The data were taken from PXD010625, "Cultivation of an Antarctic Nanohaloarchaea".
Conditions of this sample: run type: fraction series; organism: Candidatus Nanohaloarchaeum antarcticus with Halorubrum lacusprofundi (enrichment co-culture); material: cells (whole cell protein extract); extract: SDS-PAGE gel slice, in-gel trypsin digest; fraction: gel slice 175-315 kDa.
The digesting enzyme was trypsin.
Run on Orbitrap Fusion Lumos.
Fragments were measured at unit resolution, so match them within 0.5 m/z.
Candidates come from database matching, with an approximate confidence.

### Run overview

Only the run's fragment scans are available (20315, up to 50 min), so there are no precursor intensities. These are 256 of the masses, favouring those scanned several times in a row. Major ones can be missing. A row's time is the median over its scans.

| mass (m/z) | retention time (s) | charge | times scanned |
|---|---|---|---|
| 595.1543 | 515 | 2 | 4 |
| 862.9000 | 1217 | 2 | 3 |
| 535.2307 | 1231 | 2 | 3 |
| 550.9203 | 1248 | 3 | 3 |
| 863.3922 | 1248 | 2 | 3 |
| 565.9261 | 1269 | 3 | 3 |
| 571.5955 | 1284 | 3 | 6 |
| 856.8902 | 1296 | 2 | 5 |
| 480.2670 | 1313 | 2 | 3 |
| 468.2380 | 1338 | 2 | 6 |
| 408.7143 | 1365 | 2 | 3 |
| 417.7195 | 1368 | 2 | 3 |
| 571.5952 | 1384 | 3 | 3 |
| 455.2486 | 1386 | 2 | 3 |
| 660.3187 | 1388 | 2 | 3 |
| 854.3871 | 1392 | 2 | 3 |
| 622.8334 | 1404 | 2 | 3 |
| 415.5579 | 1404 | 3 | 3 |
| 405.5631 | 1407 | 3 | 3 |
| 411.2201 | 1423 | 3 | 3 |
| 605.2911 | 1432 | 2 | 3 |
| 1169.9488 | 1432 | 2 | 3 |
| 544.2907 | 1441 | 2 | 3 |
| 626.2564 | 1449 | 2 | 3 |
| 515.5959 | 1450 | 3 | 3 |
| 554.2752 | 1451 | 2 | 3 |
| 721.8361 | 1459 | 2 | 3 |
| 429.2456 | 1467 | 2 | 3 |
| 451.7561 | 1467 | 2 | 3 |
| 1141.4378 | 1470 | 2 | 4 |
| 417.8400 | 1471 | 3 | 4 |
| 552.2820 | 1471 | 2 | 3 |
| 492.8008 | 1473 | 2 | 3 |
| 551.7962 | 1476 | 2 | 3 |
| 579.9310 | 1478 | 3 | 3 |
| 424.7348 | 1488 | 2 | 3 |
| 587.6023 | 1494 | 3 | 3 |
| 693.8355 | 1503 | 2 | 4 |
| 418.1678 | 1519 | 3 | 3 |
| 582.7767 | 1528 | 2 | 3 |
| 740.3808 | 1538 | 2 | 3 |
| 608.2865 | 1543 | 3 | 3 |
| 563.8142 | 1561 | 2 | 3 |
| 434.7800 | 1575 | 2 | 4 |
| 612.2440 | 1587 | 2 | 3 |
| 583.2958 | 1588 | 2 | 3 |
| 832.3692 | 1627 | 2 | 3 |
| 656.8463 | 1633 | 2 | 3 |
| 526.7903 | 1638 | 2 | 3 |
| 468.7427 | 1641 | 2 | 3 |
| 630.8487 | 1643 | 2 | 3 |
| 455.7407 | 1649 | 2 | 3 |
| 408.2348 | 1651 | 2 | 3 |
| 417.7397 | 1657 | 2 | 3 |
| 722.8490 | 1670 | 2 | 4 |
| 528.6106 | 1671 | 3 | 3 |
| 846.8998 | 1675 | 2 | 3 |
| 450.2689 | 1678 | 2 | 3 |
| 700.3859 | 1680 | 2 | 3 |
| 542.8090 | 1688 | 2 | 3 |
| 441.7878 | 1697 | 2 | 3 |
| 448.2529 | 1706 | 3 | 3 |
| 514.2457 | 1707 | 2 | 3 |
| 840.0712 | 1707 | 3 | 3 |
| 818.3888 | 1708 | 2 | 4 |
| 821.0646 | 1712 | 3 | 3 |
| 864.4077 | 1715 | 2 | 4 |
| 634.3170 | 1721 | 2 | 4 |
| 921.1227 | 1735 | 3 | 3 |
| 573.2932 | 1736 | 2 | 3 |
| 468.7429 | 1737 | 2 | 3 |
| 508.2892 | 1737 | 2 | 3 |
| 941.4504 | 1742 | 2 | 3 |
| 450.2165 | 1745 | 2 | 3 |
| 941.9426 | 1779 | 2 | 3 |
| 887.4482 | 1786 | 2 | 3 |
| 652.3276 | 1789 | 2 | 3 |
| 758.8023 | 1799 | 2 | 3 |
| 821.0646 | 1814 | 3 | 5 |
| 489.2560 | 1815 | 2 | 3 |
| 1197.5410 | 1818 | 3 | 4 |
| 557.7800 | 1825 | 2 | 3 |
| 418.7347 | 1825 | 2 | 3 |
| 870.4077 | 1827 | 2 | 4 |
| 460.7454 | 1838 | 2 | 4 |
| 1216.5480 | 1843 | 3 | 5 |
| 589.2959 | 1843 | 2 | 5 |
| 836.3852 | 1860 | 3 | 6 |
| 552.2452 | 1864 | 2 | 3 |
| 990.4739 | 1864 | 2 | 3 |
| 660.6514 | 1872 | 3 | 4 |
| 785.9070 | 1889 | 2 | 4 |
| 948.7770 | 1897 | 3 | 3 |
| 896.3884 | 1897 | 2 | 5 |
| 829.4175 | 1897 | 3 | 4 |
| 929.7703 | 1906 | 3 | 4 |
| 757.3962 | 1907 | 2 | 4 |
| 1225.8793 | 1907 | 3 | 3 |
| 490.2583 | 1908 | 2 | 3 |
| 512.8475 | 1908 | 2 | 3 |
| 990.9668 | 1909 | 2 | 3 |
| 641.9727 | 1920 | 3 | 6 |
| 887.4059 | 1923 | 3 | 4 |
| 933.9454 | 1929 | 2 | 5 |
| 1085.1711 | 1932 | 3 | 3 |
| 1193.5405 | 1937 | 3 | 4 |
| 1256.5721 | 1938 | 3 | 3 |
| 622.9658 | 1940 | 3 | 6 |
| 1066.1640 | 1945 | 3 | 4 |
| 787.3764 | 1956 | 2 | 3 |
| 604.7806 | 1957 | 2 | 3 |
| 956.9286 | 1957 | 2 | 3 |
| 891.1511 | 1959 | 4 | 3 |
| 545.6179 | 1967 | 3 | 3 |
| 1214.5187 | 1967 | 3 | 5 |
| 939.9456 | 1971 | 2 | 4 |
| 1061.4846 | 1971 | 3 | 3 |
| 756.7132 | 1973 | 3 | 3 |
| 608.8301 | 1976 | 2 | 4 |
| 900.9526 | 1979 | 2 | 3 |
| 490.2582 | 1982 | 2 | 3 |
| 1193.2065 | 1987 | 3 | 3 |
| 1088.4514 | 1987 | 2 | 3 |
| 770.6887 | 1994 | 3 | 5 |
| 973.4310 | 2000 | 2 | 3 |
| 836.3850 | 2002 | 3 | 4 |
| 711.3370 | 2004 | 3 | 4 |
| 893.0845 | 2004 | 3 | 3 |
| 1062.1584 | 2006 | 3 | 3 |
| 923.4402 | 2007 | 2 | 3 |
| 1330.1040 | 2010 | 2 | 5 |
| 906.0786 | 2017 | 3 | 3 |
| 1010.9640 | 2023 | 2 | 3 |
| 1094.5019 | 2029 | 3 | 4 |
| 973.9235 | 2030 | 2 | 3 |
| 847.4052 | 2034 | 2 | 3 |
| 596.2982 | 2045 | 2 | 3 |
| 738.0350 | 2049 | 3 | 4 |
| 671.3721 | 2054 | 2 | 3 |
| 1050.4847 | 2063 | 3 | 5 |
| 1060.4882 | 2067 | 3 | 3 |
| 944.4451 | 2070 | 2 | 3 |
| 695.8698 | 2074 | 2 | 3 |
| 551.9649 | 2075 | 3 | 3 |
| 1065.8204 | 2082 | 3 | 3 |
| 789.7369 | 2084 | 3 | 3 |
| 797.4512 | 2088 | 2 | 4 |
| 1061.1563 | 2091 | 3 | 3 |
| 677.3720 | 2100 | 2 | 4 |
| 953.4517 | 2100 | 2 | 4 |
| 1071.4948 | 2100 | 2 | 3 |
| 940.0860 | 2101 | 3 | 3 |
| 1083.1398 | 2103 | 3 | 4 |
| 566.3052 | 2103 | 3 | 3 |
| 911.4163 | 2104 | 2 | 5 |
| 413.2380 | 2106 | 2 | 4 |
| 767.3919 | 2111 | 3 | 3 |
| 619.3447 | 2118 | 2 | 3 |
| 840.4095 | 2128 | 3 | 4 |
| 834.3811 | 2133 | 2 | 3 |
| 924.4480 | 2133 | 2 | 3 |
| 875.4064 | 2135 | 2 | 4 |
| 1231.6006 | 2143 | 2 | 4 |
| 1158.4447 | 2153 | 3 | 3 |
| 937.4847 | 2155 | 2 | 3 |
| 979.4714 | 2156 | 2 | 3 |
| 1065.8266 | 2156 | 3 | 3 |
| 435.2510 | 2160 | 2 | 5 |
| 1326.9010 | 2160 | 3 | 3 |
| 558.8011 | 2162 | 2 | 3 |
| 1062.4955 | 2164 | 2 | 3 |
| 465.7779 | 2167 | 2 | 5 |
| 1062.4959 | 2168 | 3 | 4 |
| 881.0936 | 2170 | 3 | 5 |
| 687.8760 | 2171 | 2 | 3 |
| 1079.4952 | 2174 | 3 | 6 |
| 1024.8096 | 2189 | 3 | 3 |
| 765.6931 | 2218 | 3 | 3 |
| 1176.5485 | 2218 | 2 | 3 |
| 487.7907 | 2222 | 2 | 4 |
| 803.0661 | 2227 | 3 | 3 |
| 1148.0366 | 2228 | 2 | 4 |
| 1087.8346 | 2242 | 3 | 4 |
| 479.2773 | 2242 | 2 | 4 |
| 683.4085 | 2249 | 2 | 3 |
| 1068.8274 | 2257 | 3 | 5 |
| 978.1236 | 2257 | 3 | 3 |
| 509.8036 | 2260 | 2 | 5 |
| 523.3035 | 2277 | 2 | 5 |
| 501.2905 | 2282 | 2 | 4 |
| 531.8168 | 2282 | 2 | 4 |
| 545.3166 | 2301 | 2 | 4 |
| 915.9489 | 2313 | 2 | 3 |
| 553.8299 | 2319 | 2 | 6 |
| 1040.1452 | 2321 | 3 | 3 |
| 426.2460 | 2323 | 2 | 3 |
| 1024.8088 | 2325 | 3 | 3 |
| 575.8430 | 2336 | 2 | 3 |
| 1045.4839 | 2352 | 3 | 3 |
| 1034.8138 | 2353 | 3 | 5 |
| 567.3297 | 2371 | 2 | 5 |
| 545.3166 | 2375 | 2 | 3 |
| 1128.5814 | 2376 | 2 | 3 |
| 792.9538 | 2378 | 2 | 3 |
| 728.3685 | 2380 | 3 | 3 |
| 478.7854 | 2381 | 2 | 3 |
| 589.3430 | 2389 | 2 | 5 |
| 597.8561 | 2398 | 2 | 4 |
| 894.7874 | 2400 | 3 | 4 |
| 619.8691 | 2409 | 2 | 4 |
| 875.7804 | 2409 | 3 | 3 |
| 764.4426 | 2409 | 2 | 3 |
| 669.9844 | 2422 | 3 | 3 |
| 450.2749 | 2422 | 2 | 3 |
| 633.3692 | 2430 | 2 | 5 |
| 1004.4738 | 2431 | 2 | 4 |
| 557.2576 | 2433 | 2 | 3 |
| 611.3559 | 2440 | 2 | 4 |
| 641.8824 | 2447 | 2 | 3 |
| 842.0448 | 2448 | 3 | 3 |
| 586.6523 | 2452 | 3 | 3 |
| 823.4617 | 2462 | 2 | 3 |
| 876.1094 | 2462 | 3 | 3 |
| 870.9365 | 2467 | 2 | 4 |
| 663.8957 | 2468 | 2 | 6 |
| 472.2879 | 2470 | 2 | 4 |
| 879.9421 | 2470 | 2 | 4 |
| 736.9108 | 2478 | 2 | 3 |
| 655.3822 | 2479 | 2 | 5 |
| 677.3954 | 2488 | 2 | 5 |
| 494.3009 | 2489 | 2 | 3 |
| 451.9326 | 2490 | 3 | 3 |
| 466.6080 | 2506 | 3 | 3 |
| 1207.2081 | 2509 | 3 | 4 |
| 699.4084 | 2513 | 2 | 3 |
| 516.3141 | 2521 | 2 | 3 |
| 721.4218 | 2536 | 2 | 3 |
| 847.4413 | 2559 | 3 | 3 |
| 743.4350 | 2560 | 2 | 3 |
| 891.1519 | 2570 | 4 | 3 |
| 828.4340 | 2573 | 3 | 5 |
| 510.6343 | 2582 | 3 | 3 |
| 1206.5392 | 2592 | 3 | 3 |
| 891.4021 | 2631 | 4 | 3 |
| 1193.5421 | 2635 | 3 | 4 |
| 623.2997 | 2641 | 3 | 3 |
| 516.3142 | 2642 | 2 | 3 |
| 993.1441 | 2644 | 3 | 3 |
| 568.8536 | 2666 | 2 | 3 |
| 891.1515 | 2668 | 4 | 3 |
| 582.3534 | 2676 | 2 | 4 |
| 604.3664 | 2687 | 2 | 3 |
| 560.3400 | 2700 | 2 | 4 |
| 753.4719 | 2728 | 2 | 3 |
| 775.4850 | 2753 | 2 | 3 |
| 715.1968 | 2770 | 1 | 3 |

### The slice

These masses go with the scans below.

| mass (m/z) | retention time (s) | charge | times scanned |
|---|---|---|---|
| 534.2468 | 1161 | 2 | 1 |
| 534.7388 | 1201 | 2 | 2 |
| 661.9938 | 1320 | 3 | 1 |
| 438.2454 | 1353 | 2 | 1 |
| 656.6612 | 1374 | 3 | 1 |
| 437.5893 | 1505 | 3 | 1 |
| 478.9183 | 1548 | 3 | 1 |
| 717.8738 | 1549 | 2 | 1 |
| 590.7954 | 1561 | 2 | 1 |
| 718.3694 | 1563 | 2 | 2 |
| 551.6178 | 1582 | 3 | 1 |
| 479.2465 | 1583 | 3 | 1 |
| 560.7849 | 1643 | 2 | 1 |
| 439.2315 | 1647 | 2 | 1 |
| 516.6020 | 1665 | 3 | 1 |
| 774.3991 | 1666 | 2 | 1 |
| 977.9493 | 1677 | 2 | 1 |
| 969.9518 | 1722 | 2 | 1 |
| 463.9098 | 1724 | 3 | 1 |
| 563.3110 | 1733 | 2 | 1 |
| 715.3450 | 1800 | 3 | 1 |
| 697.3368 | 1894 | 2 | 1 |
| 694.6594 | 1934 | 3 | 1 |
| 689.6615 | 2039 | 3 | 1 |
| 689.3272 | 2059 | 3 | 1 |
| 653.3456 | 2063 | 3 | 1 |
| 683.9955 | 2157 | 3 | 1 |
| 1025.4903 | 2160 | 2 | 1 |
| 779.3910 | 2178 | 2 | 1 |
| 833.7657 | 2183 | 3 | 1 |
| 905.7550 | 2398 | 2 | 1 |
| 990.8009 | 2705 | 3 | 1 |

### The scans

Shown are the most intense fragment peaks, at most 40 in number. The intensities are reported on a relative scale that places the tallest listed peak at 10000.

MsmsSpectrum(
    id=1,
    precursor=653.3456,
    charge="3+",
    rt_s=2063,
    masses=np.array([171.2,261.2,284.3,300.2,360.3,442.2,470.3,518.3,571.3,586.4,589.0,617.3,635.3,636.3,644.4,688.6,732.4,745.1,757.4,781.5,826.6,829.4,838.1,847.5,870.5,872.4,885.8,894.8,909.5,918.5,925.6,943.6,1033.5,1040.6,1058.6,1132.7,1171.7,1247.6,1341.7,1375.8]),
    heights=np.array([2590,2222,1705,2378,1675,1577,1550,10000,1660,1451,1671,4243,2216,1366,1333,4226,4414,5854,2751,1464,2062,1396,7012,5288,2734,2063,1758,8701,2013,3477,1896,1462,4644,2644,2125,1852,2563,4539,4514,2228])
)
Interpreted peaks: {"171.2": "b2", "261.2": "y3", "284.3": "b3", "360.3": "y4", "470.3": "b4", "518.3": "y6", "617.3": "y7", "688.6": "y14^2", "732.4": "y8", "745.1": "y15^2", "826.6": "b7", "838.1": "y16^2", "847.5": "y9", "894.8": "y17^2", "918.5": "y10", "925.6": "b8", "1033.5": "y11", "1040.6": "b9", "1132.7": "y12", "1247.6": "y13", "1341.7": "b12", "1375.8": "y14"}
Interpretation: AVLWLKDVDADDVGTVGGK
Probability: 0.99

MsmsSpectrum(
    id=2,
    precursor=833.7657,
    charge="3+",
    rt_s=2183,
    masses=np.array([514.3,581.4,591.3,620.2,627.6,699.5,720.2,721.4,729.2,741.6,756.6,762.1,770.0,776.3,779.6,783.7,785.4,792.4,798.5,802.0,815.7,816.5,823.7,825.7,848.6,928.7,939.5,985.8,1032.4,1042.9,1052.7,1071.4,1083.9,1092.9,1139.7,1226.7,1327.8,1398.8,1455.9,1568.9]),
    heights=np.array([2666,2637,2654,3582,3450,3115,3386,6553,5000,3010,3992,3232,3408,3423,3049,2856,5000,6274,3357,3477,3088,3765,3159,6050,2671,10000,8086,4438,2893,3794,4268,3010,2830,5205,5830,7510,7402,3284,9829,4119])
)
Interpreted peaks: {"514.3": "b5-17", "620.2": "y5", "721.4": "y6", "785.4": "y15^2 or b8-17", "792.4": "y7", "928.7": "y18^2", "939.5": "y8", "1052.7": "y9", "1083.9": "y21-18^2 or y21-17^2", "1092.9": "y21^2", "1139.7": "y10", "1226.7": "y11", "1327.8": "y12", "1398.8": "y13", "1455.9": "y14", "1568.9": "y15"}
Interpretation: TTITNLGTELGATSSIFATDEKTK
Probability: 0.99

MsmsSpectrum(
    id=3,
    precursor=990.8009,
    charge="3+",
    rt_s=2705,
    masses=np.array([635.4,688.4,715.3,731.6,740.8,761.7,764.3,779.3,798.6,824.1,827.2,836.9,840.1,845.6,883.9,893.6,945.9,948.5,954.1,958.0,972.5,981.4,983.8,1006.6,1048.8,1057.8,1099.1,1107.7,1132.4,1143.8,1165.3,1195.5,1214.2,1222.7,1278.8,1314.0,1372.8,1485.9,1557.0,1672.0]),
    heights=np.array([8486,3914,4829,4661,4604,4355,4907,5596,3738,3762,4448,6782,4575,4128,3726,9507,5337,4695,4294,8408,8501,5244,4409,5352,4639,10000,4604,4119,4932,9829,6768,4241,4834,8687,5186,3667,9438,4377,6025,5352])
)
Interpreted peaks: {"635.4": "y5", "779.3": "y13^2", "836.9": "y14^2", "893.6": "y7", "1006.6": "y8", "1057.8": "y18^2", "1143.8": "y9", "1278.8": "y22^2", "1372.8": "y11", "1485.9": "y12", "1557.0": "y13", "1672.0": "y14"}
Interpretation: LGEDLDDVEAELDAINDHLEELEAFR
Probability: 0.90

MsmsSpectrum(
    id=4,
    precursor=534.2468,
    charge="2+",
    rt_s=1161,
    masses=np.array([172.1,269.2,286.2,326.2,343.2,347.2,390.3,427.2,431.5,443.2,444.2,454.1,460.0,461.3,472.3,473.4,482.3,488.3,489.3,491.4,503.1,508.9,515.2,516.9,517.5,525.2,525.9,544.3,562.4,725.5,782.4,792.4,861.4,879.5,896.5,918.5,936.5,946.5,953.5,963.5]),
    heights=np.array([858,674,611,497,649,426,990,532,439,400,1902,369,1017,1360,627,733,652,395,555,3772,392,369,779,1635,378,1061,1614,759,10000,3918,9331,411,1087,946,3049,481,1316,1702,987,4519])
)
Interpreted peaks: {"172.1": "b2", "269.2": "b3-17", "286.2": "b3", "326.2": "b4-17", "343.2": "b4", "390.3": "y3", "473.4": "y4-18", "488.3": "b5-18", "489.3": "b5-17", "491.4": "y4", "525.2": "precursor-18^2", "544.3": "y5-18", "562.4": "y5", "725.5": "y6", "782.4": "y7", "792.4": "b8", "879.5": "y8-17", "896.5": "y8", "936.5": "y9-17", "953.5": "y9"}
Interpretation: NGNGYATNTR
Probability: 0.99

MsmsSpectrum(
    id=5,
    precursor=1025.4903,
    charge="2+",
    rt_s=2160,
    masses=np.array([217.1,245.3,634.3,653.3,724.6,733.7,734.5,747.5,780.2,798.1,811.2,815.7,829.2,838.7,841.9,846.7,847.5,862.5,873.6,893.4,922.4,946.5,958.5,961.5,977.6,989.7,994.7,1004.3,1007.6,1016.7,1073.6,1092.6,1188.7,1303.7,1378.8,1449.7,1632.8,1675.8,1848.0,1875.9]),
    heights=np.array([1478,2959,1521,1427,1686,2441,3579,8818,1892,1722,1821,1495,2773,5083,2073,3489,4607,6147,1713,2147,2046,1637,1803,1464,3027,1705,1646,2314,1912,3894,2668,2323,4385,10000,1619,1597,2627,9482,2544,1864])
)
Interpreted peaks: {"217.1": "a2", "245.3": "b2", "634.3": "y5", "747.5": "y6", "846.7": "y14^2", "862.5": "y7", "977.6": "y8", "1016.7": "precursor-18^2", "1073.6": "b9", "1092.6": "y9", "1188.7": "b10", "1303.7": "b11", "1378.8": "y11-17", "1449.7": "y12-17", "1675.8": "y14-17", "1848.0": "a16", "1875.9": "b16"}
Interpretation: MLIPEAFRDDDLMEQAR
Probability: 0.99

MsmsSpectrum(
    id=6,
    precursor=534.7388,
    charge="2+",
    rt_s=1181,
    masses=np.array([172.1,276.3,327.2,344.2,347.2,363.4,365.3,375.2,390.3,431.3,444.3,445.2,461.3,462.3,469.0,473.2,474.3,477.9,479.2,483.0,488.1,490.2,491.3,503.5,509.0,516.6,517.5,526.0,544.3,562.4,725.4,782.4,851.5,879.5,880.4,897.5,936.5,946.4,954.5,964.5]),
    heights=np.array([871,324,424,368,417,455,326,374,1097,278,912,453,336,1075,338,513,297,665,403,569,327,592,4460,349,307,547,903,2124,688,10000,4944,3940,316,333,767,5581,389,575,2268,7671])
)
Against scan 4, this peptide measures about 0.98 Da heavier. Recurring here: scan 4's b2, y3, y4, y5, y6 and y7.
Interpreted peaks: {"172.1": "b2", "276.3": "y2", "327.2": "b4-17", "344.2": "b4", "363.4": "y6^2", "390.3": "y3", "473.2": "y4-18", "477.9": "y9^2", "490.2": "b5-17", "491.3": "y4", "526.0": "precursor-18^2", "544.3": "y5-18", "562.4": "y5", "725.4": "y6", "782.4": "y7", "879.5": "y8-18", "880.4": "y8-17", "897.5": "y8", "936.5": "y9-18", "954.5": "y9"}
Interpretation: NGN[Deamidated]GYATNTR
Probability: 0.99

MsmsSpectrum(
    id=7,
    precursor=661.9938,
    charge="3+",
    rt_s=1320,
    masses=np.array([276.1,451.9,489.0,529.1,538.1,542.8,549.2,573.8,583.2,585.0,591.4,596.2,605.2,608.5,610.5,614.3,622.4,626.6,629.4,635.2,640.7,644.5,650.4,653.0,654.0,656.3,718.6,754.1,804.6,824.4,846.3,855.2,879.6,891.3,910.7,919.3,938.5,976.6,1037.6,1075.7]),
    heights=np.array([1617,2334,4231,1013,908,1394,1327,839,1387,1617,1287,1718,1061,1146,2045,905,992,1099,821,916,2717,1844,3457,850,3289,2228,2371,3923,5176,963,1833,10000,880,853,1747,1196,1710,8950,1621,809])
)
Interpreted peaks: {"276.1": "b2", "489.0": "y9^2", "549.2": "b5 or y5", "610.5": "y12^2", "650.4": "y6", "654.0": "y13^2", "656.3": "precursor-18^3", "718.6": "y14^2 or b14^2", "754.1": "y15^2", "804.6": "y16^2", "855.2": "y17^2", "879.6": "y8", "891.3": "b9-18", "919.3": "y18^2", "976.6": "y9", "1075.7": "y10"}
Interpretation: M[Oxidation]QTTAESGSVPTKTTVSSR
Probability: 0.99

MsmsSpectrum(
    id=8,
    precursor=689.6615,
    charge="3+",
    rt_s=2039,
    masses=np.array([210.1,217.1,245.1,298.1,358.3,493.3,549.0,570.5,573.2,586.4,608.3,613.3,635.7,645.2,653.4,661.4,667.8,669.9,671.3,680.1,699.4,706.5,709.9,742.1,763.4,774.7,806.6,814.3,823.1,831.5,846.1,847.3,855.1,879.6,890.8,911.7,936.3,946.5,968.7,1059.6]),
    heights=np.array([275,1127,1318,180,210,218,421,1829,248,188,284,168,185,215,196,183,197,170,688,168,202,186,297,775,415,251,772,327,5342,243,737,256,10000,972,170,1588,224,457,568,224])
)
Interpreted peaks: {"217.1": "a2", "245.1": "b2", "358.3": "b3", "570.5": "y14^3", "742.1": "y12^2", "763.4": "y6", "806.6": "y13^2", "855.1": "y14^2", "911.7": "y15^2", "946.5": "b16^2"}
Interpretation: MLIPEAFRDDDLM[Oxidation]EQAR picked at isotope +1
Probability: 0.99

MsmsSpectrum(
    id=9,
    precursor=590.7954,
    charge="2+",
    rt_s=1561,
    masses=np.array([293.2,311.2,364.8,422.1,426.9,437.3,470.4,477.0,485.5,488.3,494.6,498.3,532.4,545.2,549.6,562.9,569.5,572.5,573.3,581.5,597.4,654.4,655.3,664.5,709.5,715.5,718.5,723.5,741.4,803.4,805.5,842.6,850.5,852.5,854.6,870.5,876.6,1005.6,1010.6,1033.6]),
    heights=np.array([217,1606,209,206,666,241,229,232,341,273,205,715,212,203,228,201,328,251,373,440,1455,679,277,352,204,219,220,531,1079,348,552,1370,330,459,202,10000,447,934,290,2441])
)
Interpreted peaks: {"293.2": "y2-18", "311.2": "y2", "470.4": "a4", "498.3": "b4", "597.4": "b5", "654.4": "b6", "655.3": "b6 M+1", "723.5": "b7-18", "741.4": "b7", "842.6": "a8", "852.5": "b8-18", "870.5": "b8", "1005.6": "a9", "1033.6": "b9"}
Interpretation: IREVVGSEYE
Probability: 0.99

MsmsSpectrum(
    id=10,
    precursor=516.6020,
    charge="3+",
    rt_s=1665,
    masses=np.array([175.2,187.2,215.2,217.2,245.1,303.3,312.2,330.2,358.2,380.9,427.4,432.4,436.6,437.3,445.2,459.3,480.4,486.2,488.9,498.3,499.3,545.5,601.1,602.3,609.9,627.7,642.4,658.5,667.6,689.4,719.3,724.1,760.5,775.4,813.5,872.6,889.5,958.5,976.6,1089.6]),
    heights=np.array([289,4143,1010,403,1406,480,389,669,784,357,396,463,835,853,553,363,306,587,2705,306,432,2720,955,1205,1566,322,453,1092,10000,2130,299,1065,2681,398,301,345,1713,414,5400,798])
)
Interpreted peaks: -
Interpretation: no reliable match

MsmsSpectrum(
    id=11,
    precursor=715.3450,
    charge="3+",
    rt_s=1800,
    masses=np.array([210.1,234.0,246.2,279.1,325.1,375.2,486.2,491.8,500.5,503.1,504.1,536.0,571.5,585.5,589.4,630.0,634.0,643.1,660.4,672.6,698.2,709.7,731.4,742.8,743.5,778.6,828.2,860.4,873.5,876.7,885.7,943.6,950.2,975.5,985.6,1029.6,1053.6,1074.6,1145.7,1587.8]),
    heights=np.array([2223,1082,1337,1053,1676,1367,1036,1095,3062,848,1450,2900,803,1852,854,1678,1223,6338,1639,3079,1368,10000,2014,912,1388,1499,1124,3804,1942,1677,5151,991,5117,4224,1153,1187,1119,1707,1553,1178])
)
Interpreted peaks: {"246.2": "y2", "279.1": "b4^2", "375.2": "y3", "500.5": "b8^2", "536.0": "b9^2", "585.5": "b10^2", "589.4": "y5", "634.0": "b11-18^2 or b17^3", "643.1": "b11^2", "660.4": "y6", "672.6": "y18^3", "709.7": "precursor-18^3", "731.4": "y7", "742.8": "b13^2", "778.6": "b14^2", "828.2": "b15^2", "860.4": "y8", "885.7": "b16^2", "950.2": "b17^2", "975.5": "y9", "985.6": "b18^2", "1074.6": "y10", "1145.7": "y11", "1587.8": "y15"}
Interpretation: ERRDELAEAVDEAAVDEAR
Probability: 0.99

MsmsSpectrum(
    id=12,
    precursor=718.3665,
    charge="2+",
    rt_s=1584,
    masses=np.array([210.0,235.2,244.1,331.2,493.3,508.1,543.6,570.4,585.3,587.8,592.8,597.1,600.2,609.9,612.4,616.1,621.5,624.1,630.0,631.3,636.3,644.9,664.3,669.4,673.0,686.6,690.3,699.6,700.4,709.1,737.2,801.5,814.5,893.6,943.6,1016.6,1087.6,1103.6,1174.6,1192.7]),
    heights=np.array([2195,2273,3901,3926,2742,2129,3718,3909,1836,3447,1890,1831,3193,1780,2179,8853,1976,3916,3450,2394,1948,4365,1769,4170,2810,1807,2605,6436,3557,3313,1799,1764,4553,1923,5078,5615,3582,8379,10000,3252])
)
Interpreted peaks: {"244.1": "y2", "331.2": "y3", "493.3": "b4", "543.6": "y5 or y10-18^2", "597.1": "b11^2", "644.9": "y12^2", "699.6": "y7", "814.5": "y8", "893.6": "b8", "943.6": "y9", "1103.6": "y10", "1174.6": "b11-18", "1192.7": "b11"}
Interpretation: FGKC[Carbamidomethyl]EN[Deamidated]GVLVSPK
Probability: 0.98

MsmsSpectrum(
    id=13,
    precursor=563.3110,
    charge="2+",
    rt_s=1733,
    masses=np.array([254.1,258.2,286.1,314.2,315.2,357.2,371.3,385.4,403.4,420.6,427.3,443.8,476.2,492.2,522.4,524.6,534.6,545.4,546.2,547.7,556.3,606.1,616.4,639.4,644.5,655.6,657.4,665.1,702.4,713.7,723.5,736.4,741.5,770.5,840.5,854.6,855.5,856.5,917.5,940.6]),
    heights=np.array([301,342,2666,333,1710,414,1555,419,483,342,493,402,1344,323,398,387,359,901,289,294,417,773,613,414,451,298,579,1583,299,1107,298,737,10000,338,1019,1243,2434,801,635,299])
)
Interpreted peaks: {"258.2": "a3", "286.1": "b3", "315.2": "y3", "357.2": "a4", "371.3": "y7^2", "385.4": "b4", "644.5": "y6", "741.5": "y7", "840.5": "y8"}
Interpretation: GDIVPSEIPAK
Probability: 0.99

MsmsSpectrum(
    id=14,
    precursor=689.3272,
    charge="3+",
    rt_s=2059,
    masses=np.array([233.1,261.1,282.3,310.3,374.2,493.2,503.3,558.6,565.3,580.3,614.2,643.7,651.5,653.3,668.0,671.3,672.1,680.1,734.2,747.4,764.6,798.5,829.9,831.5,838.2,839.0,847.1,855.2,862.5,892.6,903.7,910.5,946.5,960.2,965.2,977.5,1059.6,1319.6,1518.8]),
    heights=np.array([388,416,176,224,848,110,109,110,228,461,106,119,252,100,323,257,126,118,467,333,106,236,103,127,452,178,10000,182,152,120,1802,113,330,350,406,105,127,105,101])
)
Compared with scan 5, this peptide measures about 15.99 Da heavier. Shared peaks include scan 5's y6, y7 and y8. Shifted by that mass: that scan's b2 to 261.1, b11 to 1319.6.
Interpreted peaks: {"233.1": "a2", "261.1": "b2", "374.2": "y3 or b3", "503.3": "y4", "565.3": "y14^3", "651.5": "b11-18^2", "671.3": "b6", "672.1": "b6 M+1", "734.2": "y12^2", "747.4": "y6", "798.5": "y13^2", "847.1": "y14^2 or b14^2", "862.5": "y7", "903.7": "y15^2", "946.5": "b16^2", "960.2": "y16^2", "977.5": "y8", "1319.6": "b11"}
Interpretation: M[Oxidation]LIPEAFRDDDLMEQAR
Probability: 0.99

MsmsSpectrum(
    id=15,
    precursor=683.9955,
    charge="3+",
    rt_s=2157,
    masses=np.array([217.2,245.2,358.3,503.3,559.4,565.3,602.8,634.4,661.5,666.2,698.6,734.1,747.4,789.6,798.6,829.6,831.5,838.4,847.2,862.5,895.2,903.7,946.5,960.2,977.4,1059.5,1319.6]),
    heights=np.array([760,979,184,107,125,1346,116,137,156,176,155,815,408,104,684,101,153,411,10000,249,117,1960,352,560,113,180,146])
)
Same neutral mass as scan 5, in a different charge state and at about the same time. The peaks in common include that scan's b2, y5, y6, y7, y8 and y14^2.
Interpreted peaks: {"217.2": "a2", "245.2": "b2", "503.3": "y4", "565.3": "y14^3", "634.4": "y5", "734.1": "y12^2", "747.4": "y6", "798.6": "y13^2", "847.2": "y14^2", "862.5": "y7", "903.7": "y15^2", "960.2": "y16^2", "977.4": "y8"}
Interpretation: MLIPEAFRDDDLMEQAR
Probability: 0.99

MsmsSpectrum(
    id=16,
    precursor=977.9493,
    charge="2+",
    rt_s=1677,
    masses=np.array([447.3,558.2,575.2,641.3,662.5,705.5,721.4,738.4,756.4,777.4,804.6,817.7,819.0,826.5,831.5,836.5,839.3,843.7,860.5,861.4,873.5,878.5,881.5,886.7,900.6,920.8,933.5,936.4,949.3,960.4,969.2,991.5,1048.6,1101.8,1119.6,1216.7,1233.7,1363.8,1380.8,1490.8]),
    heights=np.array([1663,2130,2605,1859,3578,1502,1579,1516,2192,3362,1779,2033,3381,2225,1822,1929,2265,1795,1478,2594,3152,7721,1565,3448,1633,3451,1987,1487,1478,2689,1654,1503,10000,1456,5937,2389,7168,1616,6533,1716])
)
Interpreted peaks: {"447.3": "b4", "558.2": "b5-17", "575.2": "b5", "662.5": "y6", "705.5": "b6-17", "777.4": "y7", "836.5": "b7", "860.5": "y8-18", "861.4": "y8-17", "878.5": "y8", "936.4": "a9", "969.2": "precursor-18^2", "991.5": "y9", "1048.6": "y10", "1119.6": "y11", "1216.7": "y12-17", "1233.7": "y12", "1363.8": "y13-17", "1380.8": "y13", "1490.8": "y14-18"}
Interpretation: M[Oxidation]ANNQFNAGITDNNSLSK
Probability: 0.99

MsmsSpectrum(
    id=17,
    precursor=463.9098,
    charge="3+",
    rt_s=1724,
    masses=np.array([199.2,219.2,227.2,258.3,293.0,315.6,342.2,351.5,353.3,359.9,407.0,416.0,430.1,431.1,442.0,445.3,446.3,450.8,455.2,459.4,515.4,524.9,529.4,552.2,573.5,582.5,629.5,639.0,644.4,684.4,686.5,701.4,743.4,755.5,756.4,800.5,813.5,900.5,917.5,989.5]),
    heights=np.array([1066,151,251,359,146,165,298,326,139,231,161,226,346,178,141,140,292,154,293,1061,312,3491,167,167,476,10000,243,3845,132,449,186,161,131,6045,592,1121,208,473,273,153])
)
Interpreted peaks: {"199.2": "a2", "227.2": "b2", "258.3": "y4^2", "342.2": "b3", "351.5": "y6^2", "416.0": "y7^2", "455.2": "b4-18", "459.4": "y8^2", "515.4": "y4", "524.9": "y9^2", "582.5": "y10^2", "639.0": "y11^2", "684.4": "y6-17", "701.4": "y6", "813.5": "y7-17", "900.5": "y8-17", "917.5": "y8"}
Interpretation: LLDMSEGEIRAR
Probability: 0.99

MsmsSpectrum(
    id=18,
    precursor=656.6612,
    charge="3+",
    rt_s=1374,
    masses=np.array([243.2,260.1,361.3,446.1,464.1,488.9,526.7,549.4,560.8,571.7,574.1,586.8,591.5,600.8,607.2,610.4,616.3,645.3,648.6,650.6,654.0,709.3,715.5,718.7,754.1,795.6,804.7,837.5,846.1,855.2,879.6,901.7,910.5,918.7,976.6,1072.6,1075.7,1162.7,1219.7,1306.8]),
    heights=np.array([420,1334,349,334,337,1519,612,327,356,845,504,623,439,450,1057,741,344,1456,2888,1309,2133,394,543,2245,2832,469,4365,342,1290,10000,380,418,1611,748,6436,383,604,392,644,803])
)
Compared with scan 7, this peptide measures about 16.00 Da lighter. Shared peaks include that scan's y9, y9^2, y10, y12^2, y13^2, y15^2, y16^2 and y17^2. Moved by the same mass: scan 7's b2 to 260.1.
Interpreted peaks: {"243.2": "b2-17", "260.1": "b2", "361.3": "b3", "488.9": "y9^2", "549.4": "y5", "586.8": "b12-18^2", "607.2": "y18-18^3", "610.4": "y12^2", "645.3": "b6-17 or y13-18^2", "654.0": "y13^2", "718.7": "y14^2", "754.1": "y15^2", "795.6": "y16-18^2", "804.7": "y16^2", "846.1": "y17-18^2", "855.2": "y17^2", "879.6": "y8", "976.6": "y9", "1072.6": "b11-17", "1075.7": "y10", "1162.7": "y11", "1219.7": "y12", "1306.8": "y13"}
Interpretation: MQTTAESGSVPTKTTVSSR
Probability: 0.99

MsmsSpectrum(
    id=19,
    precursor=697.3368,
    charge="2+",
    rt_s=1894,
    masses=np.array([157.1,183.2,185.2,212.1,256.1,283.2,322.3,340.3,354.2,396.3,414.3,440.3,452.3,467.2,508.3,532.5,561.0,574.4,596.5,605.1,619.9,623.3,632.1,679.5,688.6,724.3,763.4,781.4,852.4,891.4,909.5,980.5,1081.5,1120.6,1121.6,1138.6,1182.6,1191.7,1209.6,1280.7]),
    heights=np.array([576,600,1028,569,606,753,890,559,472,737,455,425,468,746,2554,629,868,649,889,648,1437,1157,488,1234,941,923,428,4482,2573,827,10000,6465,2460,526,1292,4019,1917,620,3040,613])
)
Interpreted peaks: {"185.2": "b2", "256.1": "b3", "322.3": "y2", "396.3": "b5-18", "414.3": "b5", "467.2": "b6-18", "508.3": "y4", "532.5": "y11-18^2", "561.0": "y12-18^2", "596.5": "y13-18^2", "623.3": "y5", "688.6": "precursor-18^2", "724.3": "y6", "763.4": "y7-18", "781.4": "y7", "852.4": "y8", "891.4": "y9-18", "909.5": "y9", "980.5": "y10", "1081.5": "y11", "1120.6": "y12-18", "1121.6": "y12-17", "1138.6": "y12", "1209.6": "y13", "1280.7": "y14"}
Interpretation: LAAGTAGAGTDGEFR
Probability: 0.99

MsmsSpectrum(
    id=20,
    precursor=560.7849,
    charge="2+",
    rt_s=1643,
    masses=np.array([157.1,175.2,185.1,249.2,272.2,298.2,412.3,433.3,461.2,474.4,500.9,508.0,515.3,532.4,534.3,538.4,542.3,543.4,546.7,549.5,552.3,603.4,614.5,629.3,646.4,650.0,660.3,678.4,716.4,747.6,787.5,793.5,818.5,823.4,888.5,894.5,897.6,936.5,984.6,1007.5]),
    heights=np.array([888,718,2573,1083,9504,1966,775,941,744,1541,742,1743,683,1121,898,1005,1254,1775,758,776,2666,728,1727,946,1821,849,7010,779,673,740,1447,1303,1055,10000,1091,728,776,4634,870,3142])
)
Interpreted peaks: {"157.1": "y1-18 or a2", "175.2": "y1", "185.1": "b2", "272.2": "y2", "298.2": "b3", "412.3": "y7^2", "433.3": "a4", "461.2": "b4", "474.4": "y4", "603.4": "y5", "629.3": "b6-18", "660.3": "y6", "716.4": "b7-18", "823.4": "y7", "936.5": "y8", "1007.5": "y9"}
Interpretation: IAIYGESDPR
Probability: 0.99

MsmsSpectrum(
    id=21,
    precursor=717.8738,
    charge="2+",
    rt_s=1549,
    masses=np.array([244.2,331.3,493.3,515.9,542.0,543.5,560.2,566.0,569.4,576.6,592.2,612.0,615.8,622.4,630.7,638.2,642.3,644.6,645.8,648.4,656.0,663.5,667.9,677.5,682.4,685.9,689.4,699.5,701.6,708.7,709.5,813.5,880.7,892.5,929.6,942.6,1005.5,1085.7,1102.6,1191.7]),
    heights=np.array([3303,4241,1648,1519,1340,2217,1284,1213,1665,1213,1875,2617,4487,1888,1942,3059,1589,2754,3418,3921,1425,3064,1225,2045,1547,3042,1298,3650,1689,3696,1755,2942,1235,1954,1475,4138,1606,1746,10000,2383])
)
Compared with scan 12, this peptide measures about 0.99 Da lighter. Recurring here: that scan's b4, y2, y3, y7 and y12^2.
Interpreted peaks: {"244.2": "y2", "331.3": "y3", "493.3": "b4", "543.5": "y5", "615.8": "y11^2", "622.4": "b5", "644.6": "y12^2", "699.5": "y7", "708.7": "precursor-18^2", "813.5": "y8", "892.5": "b8", "942.6": "y9", "1005.5": "b9", "1085.7": "y10-17", "1102.6": "y10", "1191.7": "b11"}
Interpretation: FGKC[Carbamidomethyl]ENGVLVSPK
Probability: 0.99

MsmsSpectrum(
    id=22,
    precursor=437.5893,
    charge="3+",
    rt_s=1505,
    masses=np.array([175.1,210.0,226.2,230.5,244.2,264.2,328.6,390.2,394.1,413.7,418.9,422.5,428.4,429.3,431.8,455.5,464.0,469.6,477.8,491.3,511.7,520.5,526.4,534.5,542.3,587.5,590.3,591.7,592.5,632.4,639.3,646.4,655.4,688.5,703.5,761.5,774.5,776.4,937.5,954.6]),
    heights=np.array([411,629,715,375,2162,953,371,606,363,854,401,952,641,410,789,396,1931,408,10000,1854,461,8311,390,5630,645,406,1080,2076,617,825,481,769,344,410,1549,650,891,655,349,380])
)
Interpreted peaks: {"226.2": "y2-18", "244.2": "y2", "264.2": "b4^2", "413.7": "b7^2", "431.8": "precursor-18^3", "477.8": "b8^2", "534.5": "b9^2", "542.3": "y5", "639.3": "b5-17", "655.4": "y6", "954.6": "b8"}
Interpretation: RVRDELGQLPK
Probability: 0.99

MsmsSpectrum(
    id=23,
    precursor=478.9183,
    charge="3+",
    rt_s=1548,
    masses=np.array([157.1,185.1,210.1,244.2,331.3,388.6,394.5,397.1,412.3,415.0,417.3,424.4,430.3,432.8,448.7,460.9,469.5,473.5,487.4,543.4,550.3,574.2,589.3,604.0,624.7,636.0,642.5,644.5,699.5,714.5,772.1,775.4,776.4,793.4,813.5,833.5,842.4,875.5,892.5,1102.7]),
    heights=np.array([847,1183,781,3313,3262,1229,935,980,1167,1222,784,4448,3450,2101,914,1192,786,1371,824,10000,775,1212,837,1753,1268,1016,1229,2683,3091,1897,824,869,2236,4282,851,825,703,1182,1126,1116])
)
Same neutral mass as scan 21, at another charge and at about the same time. The peaks in common include scan 21's b8, y2, y3, y5, y7, y8, y10 and y12^2.
Interpreted peaks: {"244.2": "y2", "331.3": "y3", "397.1": "b7^2", "412.3": "y4-18", "430.3": "y4", "543.4": "y5", "642.5": "y6", "644.5": "y12^2", "699.5": "y7", "775.4": "b7-18", "776.4": "b7-17", "793.4": "b7", "813.5": "y8", "892.5": "b8", "1102.7": "y10"}
Interpretation: FGKC[Carbamidomethyl]ENGVLVSPK
Probability: 0.99

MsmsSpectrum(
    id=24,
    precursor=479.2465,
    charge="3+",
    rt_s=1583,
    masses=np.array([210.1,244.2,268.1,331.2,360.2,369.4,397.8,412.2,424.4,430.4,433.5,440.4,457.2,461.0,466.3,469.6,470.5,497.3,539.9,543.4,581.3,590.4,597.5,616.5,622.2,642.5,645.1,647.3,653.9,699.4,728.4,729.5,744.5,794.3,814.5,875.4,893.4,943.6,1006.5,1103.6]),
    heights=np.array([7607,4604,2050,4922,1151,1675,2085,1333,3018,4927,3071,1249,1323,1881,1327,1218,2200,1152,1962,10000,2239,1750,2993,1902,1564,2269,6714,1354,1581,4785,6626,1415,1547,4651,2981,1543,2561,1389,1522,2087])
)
Same neutral mass as scan 12, at another charge and at about the same time. Recurring here: scan 12's b8, y2, y3, y7, y8, y9, y10 and y12^2.
Interpreted peaks: {"244.2": "y2", "331.2": "y3", "360.2": "b6-18^2", "369.4": "b6^2", "397.8": "b7^2", "430.4": "y4", "543.4": "y5", "616.5": "y11^2", "622.2": "b5", "642.5": "y6", "645.1": "y12^2", "699.4": "y7", "794.3": "b7", "814.5": "y8", "875.4": "b8-18", "893.4": "b8", "943.6": "y9", "1006.5": "b9", "1103.6": "y10"}
Interpretation: FGKC[Carbamidomethyl]EN[Deamidated]GVLVSPK
Probability: 0.99

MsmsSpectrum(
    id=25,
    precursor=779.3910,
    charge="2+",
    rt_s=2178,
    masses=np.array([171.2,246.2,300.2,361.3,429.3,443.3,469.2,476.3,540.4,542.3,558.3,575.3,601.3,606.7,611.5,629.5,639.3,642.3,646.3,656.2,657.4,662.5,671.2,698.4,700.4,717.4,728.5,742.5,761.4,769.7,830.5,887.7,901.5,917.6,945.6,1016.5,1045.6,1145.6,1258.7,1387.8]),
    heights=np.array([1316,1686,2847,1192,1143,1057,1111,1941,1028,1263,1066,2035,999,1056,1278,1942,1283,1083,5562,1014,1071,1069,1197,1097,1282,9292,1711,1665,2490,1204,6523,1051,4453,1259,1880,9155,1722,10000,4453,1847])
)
Interpreted peaks: {"171.2": "b2", "246.2": "y2", "300.2": "b3", "361.3": "y3", "476.3": "y4", "542.3": "b5", "558.3": "y5-17", "575.3": "y5", "639.3": "b6-18", "646.3": "y6", "657.4": "b6", "700.4": "y7-17 or a7", "717.4": "y7", "728.5": "b7", "830.5": "y8", "901.5": "y9", "1016.5": "y10", "1145.6": "y11", "1258.7": "y12", "1387.8": "y13"}
Interpretation: VAELEDALAAVDDAR
Probability: 0.99

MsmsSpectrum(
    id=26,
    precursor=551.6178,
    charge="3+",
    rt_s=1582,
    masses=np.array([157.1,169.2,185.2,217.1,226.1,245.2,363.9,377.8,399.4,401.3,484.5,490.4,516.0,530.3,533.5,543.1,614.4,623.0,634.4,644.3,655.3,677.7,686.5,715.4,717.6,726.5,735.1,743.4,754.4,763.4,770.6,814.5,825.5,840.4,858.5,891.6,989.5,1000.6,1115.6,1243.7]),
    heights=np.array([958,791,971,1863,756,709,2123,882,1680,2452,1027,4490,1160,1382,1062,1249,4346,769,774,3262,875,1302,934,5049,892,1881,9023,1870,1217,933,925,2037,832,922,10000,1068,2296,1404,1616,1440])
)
Interpreted peaks: -
Interpretation: unidentified

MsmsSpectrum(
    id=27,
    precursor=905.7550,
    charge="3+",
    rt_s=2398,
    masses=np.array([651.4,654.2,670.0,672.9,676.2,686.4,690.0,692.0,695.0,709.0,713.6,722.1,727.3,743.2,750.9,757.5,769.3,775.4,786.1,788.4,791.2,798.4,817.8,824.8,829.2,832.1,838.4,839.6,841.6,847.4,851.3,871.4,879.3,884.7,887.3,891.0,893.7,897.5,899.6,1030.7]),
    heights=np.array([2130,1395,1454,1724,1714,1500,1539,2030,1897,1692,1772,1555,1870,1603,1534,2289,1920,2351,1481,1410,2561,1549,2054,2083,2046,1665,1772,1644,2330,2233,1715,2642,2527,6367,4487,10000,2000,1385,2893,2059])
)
Interpreted peaks: -
Interpretation: no confident match

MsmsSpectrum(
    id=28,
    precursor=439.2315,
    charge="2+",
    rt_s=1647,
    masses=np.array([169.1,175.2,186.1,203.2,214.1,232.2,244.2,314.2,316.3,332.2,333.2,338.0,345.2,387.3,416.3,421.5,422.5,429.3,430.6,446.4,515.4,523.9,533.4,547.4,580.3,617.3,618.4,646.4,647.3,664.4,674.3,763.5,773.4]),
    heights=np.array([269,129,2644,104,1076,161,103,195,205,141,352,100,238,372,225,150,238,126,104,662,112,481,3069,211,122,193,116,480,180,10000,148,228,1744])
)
Interpreted peaks: {"175.2": "y1", "186.1": "a2", "214.1": "b2", "232.2": "y2", "316.3": "y3-17", "333.2": "y3", "345.2": "b3", "446.4": "y4", "533.4": "y5", "664.4": "y6", "763.5": "y7"}
Interpretation: NVMSLTGR
Probability: 0.99

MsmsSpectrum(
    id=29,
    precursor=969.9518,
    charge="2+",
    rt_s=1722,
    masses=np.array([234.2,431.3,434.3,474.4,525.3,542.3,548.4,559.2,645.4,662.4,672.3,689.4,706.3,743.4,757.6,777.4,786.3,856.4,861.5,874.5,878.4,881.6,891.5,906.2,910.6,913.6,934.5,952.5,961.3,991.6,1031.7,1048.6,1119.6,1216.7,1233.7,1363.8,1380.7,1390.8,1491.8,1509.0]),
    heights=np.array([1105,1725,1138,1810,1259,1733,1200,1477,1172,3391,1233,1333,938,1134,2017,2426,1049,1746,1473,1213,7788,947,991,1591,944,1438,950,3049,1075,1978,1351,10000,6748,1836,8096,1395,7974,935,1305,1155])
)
Against scan 16, the neutral mass is about 15.99 Da lighter. The peaks in common include that scan's y6, y7, y8, y9, y10, y11, y12 and y13. Moved by the same mass: scan 16's b4 to 431.3, b5 to 559.2.
Interpreted peaks: {"234.2": "y2", "431.3": "b4", "434.3": "y4", "542.3": "b5-17", "548.4": "y5", "559.2": "b5", "645.4": "y6-17", "662.4": "y6", "689.4": "b6-17", "706.3": "b6", "777.4": "y7", "861.5": "y8-17", "874.5": "b8-17", "878.4": "y8", "891.5": "b8", "961.3": "precursor-18^2", "991.6": "y9", "1048.6": "y10", "1119.6": "y11", "1216.7": "y12-17", "1233.7": "y12", "1380.7": "y13", "1491.8": "y14-17"}
Interpretation: MANNQFNAGITDNNSLSK
Probability: 0.99

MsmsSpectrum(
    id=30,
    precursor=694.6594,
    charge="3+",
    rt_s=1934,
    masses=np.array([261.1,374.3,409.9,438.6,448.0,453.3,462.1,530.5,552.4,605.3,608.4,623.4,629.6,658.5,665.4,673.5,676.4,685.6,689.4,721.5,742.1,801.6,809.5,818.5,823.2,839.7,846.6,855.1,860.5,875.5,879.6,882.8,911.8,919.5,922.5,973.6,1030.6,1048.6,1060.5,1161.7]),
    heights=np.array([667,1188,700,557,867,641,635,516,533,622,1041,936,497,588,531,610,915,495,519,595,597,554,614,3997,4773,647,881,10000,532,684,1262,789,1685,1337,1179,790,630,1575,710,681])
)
Against scan 14, this peptide measures about 16.00 Da heavier. The peaks in common include scan 14's b2. Shifted by that mass, divided by the ion's charge: scan 14's y12^2 to 742.1, y15^2 to 911.8.
Interpreted peaks: {"261.1": "b2", "374.3": "y3 or b3", "453.3": "b4-18", "608.4": "y15^3", "742.1": "y12^2", "818.5": "b7", "855.1": "y14^2 or b14^2", "860.5": "y7-18", "911.8": "y15^2"}
Interpretation: M[Oxidation]LIPEAFRDDDLM[Oxidation]EQAR
Probability: 0.85

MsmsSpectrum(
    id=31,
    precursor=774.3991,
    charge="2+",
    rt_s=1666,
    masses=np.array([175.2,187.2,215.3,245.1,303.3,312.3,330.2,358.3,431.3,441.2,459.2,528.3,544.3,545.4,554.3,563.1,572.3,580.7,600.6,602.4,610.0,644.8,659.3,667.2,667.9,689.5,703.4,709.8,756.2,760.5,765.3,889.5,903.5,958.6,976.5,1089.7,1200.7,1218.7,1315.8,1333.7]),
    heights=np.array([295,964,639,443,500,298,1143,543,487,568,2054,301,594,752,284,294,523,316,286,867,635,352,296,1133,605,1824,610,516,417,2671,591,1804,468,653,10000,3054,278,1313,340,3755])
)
Interpreted peaks: -
Interpretation: unidentified

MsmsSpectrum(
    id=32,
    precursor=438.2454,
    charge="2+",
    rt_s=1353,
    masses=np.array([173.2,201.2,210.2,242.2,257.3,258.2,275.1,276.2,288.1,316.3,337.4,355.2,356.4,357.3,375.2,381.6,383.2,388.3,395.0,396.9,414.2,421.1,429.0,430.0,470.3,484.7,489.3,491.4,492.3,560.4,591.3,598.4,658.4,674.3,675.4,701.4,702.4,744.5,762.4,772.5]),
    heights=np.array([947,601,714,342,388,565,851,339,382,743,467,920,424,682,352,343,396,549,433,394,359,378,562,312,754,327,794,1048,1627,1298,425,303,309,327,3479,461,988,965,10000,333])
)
Interpreted peaks: {"173.2": "a2", "201.2": "b2", "257.3": "y2-18", "258.2": "y2-17", "275.1": "y2", "288.1": "a3", "316.3": "b3", "388.3": "y3", "470.3": "b5-18", "489.3": "y4", "560.4": "y5", "658.4": "y6-17", "675.4": "y6", "701.4": "a7", "744.5": "y7-18", "762.4": "y7"}
Interpretation: ISDATLQK
Probability: 0.99

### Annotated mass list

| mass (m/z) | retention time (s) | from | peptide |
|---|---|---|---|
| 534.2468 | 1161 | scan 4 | NGNGYATNTR |
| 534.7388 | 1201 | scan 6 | NGN[Deamidated]GYATNTR |
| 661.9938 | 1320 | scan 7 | M[Oxidation]QTTAESGSVPTKTTVSSR |
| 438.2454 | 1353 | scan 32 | ISDATLQK |
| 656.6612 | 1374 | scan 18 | MQTTAESGSVPTKTTVSSR |
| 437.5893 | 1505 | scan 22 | RVRDELGQLPK |
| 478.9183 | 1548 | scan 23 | FGKC[Carbamidomethyl]ENGVLVSPK |
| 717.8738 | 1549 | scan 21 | FGKC[Carbamidomethyl]ENGVLVSPK |
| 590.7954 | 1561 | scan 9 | IREVVGSEYE |
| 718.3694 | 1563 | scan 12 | FGKC[Carbamidomethyl]EN[Deamidated]GVLVSPK |
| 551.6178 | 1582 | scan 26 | unlabelled |
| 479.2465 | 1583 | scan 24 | FGKC[Carbamidomethyl]EN[Deamidated]GVLVSPK |
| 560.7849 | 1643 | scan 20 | IAIYGESDPR |
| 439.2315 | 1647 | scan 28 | NVMSLTGR |
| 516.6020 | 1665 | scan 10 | unlabelled |
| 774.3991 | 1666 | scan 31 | unlabelled |
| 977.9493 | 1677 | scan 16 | M[Oxidation]ANNQFNAGITDNNSLSK |
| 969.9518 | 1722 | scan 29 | MANNQFNAGITDNNSLSK |
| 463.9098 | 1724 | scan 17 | LLDMSEGEIRAR |
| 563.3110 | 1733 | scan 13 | GDIVPSEIPAK |
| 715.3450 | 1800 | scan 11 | ERRDELAEAVDEAAVDEAR |
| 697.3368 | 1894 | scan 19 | LAAGTAGAGTDGEFR |
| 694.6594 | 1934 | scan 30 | M[Oxidation]LIPEAFRDDDLM[Oxidation]EQAR |
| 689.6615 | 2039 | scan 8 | MLIPEAFRDDDLM[Oxidation]EQAR picked at isotope +1 |
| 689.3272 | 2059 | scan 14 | M[Oxidation]LIPEAFRDDDLMEQAR |
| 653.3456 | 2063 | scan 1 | AVLWLKDVDADDVGTVGGK |
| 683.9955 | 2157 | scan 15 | MLIPEAFRDDDLMEQAR |
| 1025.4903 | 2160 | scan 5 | MLIPEAFRDDDLMEQAR |
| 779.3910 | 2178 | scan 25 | VAELEDALAAVDDAR |
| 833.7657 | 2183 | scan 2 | TTITNLGTELGATSSIFATDEKTK |
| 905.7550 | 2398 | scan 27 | unlabelled |
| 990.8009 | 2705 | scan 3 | LGEDLDDVEAELDAINDHLEELEAFR |